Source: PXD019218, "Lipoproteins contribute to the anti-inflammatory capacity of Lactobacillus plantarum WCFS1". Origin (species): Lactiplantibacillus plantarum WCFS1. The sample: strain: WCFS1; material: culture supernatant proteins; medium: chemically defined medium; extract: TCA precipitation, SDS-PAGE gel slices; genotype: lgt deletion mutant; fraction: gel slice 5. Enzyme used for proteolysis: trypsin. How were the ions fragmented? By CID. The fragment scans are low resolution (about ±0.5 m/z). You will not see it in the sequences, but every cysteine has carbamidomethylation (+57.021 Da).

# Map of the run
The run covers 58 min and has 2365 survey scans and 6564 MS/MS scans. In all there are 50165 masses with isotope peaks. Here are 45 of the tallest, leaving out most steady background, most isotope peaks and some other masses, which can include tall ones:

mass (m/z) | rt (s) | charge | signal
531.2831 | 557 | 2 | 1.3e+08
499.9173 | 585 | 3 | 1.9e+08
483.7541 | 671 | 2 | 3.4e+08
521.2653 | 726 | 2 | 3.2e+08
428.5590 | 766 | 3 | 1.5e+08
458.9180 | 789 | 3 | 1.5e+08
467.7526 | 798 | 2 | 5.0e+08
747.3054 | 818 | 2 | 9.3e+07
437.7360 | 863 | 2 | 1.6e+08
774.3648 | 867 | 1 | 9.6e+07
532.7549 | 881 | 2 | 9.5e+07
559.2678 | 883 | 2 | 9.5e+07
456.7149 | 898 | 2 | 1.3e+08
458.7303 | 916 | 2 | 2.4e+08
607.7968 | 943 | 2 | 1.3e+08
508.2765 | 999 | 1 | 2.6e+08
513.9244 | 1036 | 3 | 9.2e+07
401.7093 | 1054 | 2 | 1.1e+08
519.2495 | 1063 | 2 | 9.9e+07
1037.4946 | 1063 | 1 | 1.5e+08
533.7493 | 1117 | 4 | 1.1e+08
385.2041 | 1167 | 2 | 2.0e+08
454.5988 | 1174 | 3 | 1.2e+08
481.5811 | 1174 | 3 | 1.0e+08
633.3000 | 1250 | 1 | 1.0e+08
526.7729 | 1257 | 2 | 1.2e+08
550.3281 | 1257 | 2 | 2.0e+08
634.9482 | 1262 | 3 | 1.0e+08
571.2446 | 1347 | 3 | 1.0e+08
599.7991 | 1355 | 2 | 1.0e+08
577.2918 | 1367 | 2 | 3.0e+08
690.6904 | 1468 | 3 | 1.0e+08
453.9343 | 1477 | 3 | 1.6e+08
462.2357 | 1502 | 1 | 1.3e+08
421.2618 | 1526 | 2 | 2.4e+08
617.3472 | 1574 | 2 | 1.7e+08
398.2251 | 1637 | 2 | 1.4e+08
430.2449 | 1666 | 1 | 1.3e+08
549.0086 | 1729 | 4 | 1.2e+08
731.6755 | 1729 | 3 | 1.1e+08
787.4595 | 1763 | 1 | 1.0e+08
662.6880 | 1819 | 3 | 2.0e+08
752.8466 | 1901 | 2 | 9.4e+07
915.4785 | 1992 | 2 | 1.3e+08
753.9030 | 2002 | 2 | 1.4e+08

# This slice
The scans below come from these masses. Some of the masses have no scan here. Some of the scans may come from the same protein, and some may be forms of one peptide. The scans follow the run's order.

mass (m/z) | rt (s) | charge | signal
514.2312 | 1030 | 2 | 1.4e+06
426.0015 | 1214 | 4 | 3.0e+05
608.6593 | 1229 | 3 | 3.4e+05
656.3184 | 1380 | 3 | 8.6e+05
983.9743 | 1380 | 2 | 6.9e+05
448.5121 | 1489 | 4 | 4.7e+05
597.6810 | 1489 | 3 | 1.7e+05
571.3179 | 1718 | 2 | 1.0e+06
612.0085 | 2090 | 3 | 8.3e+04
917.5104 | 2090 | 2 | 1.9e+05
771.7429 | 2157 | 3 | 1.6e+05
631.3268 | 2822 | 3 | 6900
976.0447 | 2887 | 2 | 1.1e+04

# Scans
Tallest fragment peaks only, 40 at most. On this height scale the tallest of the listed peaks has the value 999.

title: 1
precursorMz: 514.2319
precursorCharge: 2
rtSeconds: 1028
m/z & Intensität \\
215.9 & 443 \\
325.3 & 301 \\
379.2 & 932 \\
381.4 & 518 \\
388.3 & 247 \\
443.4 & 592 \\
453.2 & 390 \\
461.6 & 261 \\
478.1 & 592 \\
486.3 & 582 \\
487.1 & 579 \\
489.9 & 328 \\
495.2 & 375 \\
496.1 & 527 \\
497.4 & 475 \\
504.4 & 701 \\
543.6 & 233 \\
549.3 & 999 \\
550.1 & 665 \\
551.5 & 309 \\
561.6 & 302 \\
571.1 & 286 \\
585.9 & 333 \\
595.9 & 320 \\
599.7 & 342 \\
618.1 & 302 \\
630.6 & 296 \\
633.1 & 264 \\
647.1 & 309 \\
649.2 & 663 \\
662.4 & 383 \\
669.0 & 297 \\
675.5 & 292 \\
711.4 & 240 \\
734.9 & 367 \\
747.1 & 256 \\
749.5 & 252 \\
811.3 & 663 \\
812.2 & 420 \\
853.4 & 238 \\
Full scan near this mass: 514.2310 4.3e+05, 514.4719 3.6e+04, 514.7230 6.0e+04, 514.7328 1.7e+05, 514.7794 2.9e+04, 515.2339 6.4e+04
Top hit: SEDFAVGM(+15.99)R 85% / something else 15%
Source protein: Glutamine/histidine ABC transporter, substrate binding protein (glnH2, F9UQL9)
Fragment assignments: 379.2 [y3], 478.1 [y4], 549.3 [y5], 649.2 [b6], 811.3 [y7], 812.2 [y7 isotope], 853.4 [b8]

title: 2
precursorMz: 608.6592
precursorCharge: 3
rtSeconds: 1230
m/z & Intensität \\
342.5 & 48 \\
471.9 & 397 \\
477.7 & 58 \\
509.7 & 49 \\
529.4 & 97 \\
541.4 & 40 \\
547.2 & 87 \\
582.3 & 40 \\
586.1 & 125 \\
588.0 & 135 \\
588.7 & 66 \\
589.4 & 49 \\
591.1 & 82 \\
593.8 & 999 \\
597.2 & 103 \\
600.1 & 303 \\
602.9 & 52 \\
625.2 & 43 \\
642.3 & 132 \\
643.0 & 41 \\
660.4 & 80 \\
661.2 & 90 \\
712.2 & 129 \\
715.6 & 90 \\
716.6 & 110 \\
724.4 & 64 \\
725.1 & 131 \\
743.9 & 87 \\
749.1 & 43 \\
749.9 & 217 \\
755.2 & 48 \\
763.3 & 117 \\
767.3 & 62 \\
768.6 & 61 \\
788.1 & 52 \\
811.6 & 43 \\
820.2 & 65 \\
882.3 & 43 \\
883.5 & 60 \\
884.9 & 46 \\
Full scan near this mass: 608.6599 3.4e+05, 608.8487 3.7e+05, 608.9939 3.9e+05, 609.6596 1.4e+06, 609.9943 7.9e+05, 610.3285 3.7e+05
Top hit: QGNQLILELNHNQFR 40% / something else 60%
Source protein: Protein TrsF (Lp19_2629, A0A162EYD6), if the peptide is right
Fragment assignments: 529.4 [y8 2+], 541.4 [b5], 547.2 [y13 3+ or y4-NH3], 586.1 [y9 2+], 642.3 [y10 2+], 763.3 [y12 2+], 767.3 [b7], 820.2 [y13 2+]

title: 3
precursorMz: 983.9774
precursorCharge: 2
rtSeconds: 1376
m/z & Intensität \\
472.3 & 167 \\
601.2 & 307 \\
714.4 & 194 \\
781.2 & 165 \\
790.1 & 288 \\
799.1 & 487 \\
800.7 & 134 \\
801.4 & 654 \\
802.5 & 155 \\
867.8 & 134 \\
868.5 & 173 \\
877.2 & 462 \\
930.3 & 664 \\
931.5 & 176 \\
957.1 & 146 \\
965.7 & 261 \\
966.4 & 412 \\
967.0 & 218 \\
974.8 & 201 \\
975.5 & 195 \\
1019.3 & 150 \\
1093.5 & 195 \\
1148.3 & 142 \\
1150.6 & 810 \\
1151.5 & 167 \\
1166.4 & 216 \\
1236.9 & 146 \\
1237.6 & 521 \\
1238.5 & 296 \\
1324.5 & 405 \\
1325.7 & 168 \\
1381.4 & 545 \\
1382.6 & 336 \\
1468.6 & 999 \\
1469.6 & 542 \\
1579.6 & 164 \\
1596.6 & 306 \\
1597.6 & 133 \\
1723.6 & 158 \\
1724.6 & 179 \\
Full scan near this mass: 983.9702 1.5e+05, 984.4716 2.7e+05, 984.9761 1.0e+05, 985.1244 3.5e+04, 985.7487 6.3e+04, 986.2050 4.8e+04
Top hit: TLGVQSGSSGYESLENNPK 99%
Source protein: Glutamine/histidine ABC transporter, substrate binding protein (glnH2, F9UQL9)
Fragment assignments: 472.3 [y4], 601.2 [y5], 714.4 [y6], 799.1 [y15 2+], 801.4 [y7], 802.5 [y7 isotope], 867.8 [y17-H2O 2+], 877.2 [y17 2+], 930.3 [y8], 931.5 [y8 isotope], 974.8 [prec-H2O 2+], 1019.3 [b11-H2O], 1093.5 [y9], 1148.3 [b12-H2O], 1150.6 [y10], 1151.5 [y10 isotope], 1166.4 [b12], 1237.6 [y11], 1238.5 [y11 isotope], 1324.5 [y12], 1381.4 [y13], 1468.6 [y14], 1469.6 [y14 isotope], 1579.6 [y15-NH3], 1596.6 [y15], 1597.6 [y15 isotope], 1723.6 [b17], 1724.6 [b17 isotope]

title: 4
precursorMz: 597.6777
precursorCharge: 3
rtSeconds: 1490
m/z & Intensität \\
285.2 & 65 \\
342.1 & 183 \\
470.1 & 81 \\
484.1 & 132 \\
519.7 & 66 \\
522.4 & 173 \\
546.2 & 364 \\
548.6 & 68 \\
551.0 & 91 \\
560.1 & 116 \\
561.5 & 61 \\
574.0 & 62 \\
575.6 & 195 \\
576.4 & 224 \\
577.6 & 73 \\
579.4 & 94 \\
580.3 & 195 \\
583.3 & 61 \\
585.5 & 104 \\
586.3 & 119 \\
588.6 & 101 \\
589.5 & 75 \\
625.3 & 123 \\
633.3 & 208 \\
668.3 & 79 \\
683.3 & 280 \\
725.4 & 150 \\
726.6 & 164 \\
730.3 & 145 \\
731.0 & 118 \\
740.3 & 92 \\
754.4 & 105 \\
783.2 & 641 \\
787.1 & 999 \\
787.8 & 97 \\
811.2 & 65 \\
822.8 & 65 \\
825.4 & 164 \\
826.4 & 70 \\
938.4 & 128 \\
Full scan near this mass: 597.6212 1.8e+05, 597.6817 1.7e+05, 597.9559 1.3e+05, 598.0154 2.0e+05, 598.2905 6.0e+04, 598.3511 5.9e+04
Top hit: LLDGKNVIIAAHGNSLR 99%
Source protein: 2,3-bisphosphoglycerate-dependent phosphoglycerate mutase 2 (gpmA2, Q88T35)
Fragment assignments: 342.1 [b3], 470.1 [y9 2+], 484.1 [b9 2+ or y14 3+], 519.7 [b10 2+], 522.4 [y15 3+], 546.2 [y5], 560.1 [y16 3+], 633.3 [y12 2+], 683.3 [y6], 725.4 [y14 2+], 740.3 [b7], 754.4 [y7], 783.2 [y15 2+], 825.4 [y8], 826.4 [y8 isotope], 938.4 [y9]

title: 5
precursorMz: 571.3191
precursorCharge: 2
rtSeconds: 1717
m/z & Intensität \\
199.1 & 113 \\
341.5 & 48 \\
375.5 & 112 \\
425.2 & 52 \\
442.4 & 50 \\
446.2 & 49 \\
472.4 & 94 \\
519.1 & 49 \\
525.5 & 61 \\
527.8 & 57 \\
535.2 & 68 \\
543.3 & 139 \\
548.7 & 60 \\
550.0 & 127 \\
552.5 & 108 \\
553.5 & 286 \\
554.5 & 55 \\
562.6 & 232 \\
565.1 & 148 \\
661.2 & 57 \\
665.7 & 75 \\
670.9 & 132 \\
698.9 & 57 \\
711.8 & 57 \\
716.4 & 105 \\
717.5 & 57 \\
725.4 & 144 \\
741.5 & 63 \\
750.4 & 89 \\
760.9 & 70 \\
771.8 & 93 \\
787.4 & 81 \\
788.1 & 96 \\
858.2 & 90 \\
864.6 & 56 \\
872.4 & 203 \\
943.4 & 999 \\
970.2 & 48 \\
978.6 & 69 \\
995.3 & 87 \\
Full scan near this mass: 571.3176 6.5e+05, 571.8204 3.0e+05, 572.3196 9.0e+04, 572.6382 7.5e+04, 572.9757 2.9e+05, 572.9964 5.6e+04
Top hit: VVAFSNTYLK 80% / something else 20%
Source protein: Glutamine/histidine ABC transporter, substrate binding protein (glnH2, F9UQL9), if the peptide is right
Fragment assignments: 199.1 [b2], 472.4 [y8 2+], 562.6 [prec-H2O 2+], 725.4 [y6], 872.4 [y7], 943.4 [y8], 978.6 [b9-NH3], 995.3 [b9]

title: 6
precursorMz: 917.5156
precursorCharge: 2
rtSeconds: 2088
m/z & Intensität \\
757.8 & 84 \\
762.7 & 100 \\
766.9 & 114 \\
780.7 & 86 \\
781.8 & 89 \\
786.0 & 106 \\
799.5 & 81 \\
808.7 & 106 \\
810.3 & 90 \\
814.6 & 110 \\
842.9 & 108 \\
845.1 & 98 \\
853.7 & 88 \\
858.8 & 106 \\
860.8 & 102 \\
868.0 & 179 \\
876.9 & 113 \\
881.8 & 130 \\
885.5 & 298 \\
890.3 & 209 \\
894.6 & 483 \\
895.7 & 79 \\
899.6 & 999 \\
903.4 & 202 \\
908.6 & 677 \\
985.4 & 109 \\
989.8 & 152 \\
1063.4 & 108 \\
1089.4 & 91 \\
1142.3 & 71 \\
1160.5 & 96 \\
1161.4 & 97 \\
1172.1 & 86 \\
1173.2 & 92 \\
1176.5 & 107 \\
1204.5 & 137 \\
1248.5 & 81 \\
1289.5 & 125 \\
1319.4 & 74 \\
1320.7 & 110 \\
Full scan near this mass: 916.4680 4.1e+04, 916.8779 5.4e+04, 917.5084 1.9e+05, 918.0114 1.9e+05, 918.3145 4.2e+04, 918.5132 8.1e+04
Top hit: SKSNQLLNIEVGTFKR 90%
Source protein: Protein TrsF (Lp19_2629, A0A162EYD6)
Fragment assignments: 885.5 [b8], 908.6 [prec-H2O 2+], 1063.4 [y9], 1176.5 [y10], 1289.5 [y11]

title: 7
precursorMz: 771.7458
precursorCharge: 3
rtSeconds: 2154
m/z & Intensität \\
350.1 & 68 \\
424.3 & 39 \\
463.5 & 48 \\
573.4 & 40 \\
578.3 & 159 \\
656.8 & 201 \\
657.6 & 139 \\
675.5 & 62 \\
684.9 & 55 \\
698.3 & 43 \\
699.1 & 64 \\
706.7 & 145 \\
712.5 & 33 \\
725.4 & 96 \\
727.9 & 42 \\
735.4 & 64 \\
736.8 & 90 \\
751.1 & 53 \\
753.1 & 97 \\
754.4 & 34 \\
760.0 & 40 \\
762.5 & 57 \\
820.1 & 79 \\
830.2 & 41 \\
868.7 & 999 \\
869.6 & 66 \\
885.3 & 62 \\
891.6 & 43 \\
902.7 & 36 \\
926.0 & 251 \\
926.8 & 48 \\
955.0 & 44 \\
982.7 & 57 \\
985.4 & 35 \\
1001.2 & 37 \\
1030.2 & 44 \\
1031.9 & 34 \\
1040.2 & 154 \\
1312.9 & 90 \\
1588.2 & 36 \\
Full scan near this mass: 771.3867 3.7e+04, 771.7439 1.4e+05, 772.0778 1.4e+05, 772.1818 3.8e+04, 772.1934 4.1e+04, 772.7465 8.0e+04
Top hit: YADLDPNIVPGGENLKVTLER 90%
Source protein: 2,3-bisphosphoglycerate-dependent phosphoglycerate mutase 2 (gpmA2, Q88T35)
Fragment assignments: 350.1 [b3], 463.5 [b4], 578.3 [b5 or b11 2+], 656.8 [y12 2+], 675.5 [b6], 706.7 [y13 2+], 820.1 [y15 2+], 868.7 [y16 2+], 902.7 [b8], 926.0 [y17 2+], 982.7 [y18 2+], 1040.2 [y19 2+], 1312.9 [y12]

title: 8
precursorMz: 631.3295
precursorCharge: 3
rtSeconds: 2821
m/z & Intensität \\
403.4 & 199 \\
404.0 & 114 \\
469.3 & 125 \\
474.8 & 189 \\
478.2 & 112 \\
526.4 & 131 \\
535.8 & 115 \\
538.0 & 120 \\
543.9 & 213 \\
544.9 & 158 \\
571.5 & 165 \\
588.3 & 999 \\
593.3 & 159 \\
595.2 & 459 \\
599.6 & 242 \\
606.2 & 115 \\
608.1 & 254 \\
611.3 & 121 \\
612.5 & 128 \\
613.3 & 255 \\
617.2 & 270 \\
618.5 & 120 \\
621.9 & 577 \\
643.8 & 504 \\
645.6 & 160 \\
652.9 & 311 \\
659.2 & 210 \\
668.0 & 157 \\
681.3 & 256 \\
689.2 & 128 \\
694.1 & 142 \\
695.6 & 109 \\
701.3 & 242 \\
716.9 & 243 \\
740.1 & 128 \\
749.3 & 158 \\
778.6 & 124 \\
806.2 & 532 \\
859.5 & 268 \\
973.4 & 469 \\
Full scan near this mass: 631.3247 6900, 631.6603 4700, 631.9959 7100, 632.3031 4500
Top hit: TAIQTAMQQIFAGQDIR 99%
Source protein: Glycerol-3-phosphate ABC transporter, substrate binding protein (ugpB, F9UN98)
Fragment assignments: 543.9 [b10 2+], 588.3 [y5 or y10 2+], 617.2 [b11 2+], 643.8 [b12-H2O 2+], 652.9 [b12 2+], 659.2 [y6], 681.3 [b13 2+], 689.2 [y12 2+ or a7], 740.1 [y13 2+], 806.2 [y7], 859.5 [b16 2+], 973.4 [b9]

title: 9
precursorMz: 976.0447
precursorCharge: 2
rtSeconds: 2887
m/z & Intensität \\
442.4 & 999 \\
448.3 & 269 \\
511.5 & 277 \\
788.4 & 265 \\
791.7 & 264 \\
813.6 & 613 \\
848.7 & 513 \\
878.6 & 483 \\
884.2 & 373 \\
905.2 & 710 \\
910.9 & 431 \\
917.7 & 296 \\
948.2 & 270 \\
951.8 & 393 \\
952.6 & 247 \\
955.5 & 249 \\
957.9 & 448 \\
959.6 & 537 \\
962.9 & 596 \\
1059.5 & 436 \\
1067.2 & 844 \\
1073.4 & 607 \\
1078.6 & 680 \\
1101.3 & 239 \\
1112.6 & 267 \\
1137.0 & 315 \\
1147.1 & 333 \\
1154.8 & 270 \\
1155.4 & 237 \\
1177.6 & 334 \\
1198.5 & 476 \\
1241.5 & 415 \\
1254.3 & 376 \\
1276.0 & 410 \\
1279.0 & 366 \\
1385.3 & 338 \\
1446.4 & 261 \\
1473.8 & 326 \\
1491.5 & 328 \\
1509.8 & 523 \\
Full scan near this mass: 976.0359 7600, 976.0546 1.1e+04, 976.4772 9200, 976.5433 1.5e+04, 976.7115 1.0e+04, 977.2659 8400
Top hit: GTFIQNLVVTSTFTPAVR 90%
Source protein: Large ribosomal subunit protein uL1 (rplA, Q88YW9)
Fragment assignments: 442.4 [y4], 791.7 [y7], 878.6 [y8], 955.5 [b9-NH3], 1078.6 [y10], 1177.6 [y11], 1509.8 [b14]

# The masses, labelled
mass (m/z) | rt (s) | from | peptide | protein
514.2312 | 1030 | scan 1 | SEDFAVGM(+15.99)R | glnH2
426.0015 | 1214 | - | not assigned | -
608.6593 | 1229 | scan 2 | QGNQLILELNHNQFR (only a guess) | Protein TrsF (A0A162EYD6), if the peptide is right
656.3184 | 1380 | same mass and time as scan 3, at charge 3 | TLGVQSGSSGYESLENNPK | glnH2
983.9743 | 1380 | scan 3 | TLGVQSGSSGYESLENNPK | glnH2
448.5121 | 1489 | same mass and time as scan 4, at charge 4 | LLDGKNVIIAAHGNSLR | gpmA2
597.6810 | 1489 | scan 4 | LLDGKNVIIAAHGNSLR | gpmA2
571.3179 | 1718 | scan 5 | VVAFSNTYLK (uncertain) | glnH2, if the peptide is right
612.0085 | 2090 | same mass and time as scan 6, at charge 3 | SKSNQLLNIEVGTFKR | Protein TrsF (A0A162EYD6)
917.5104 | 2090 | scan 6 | SKSNQLLNIEVGTFKR | Protein TrsF (A0A162EYD6)
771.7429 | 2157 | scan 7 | YADLDPNIVPGGENLKVTLER | gpmA2
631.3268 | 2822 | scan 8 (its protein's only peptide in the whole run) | TAIQTAMQQIFAGQDIR | ugpB (rests on one peptide)
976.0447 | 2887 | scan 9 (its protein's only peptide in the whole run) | GTFIQNLVVTSTFTPAVR | rplA (rests on one peptide)

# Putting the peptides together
- Scans 1 and 3: 2 peptides of Glutamine/histidine ABC transporter, substrate binding protein (glnH2, F9UQL9). These scans cover residues 154-172 and 233-241 of its 279 residues. Scan 5 may belong here too.
- Scans 4 and 7: 2 peptides of 2,3-bisphosphoglycerate-dependent phosphoglycerate mutase 2 (gpmA2, Q88T35). These scans cover residues 138-158 and 171-187 of its 230 residues.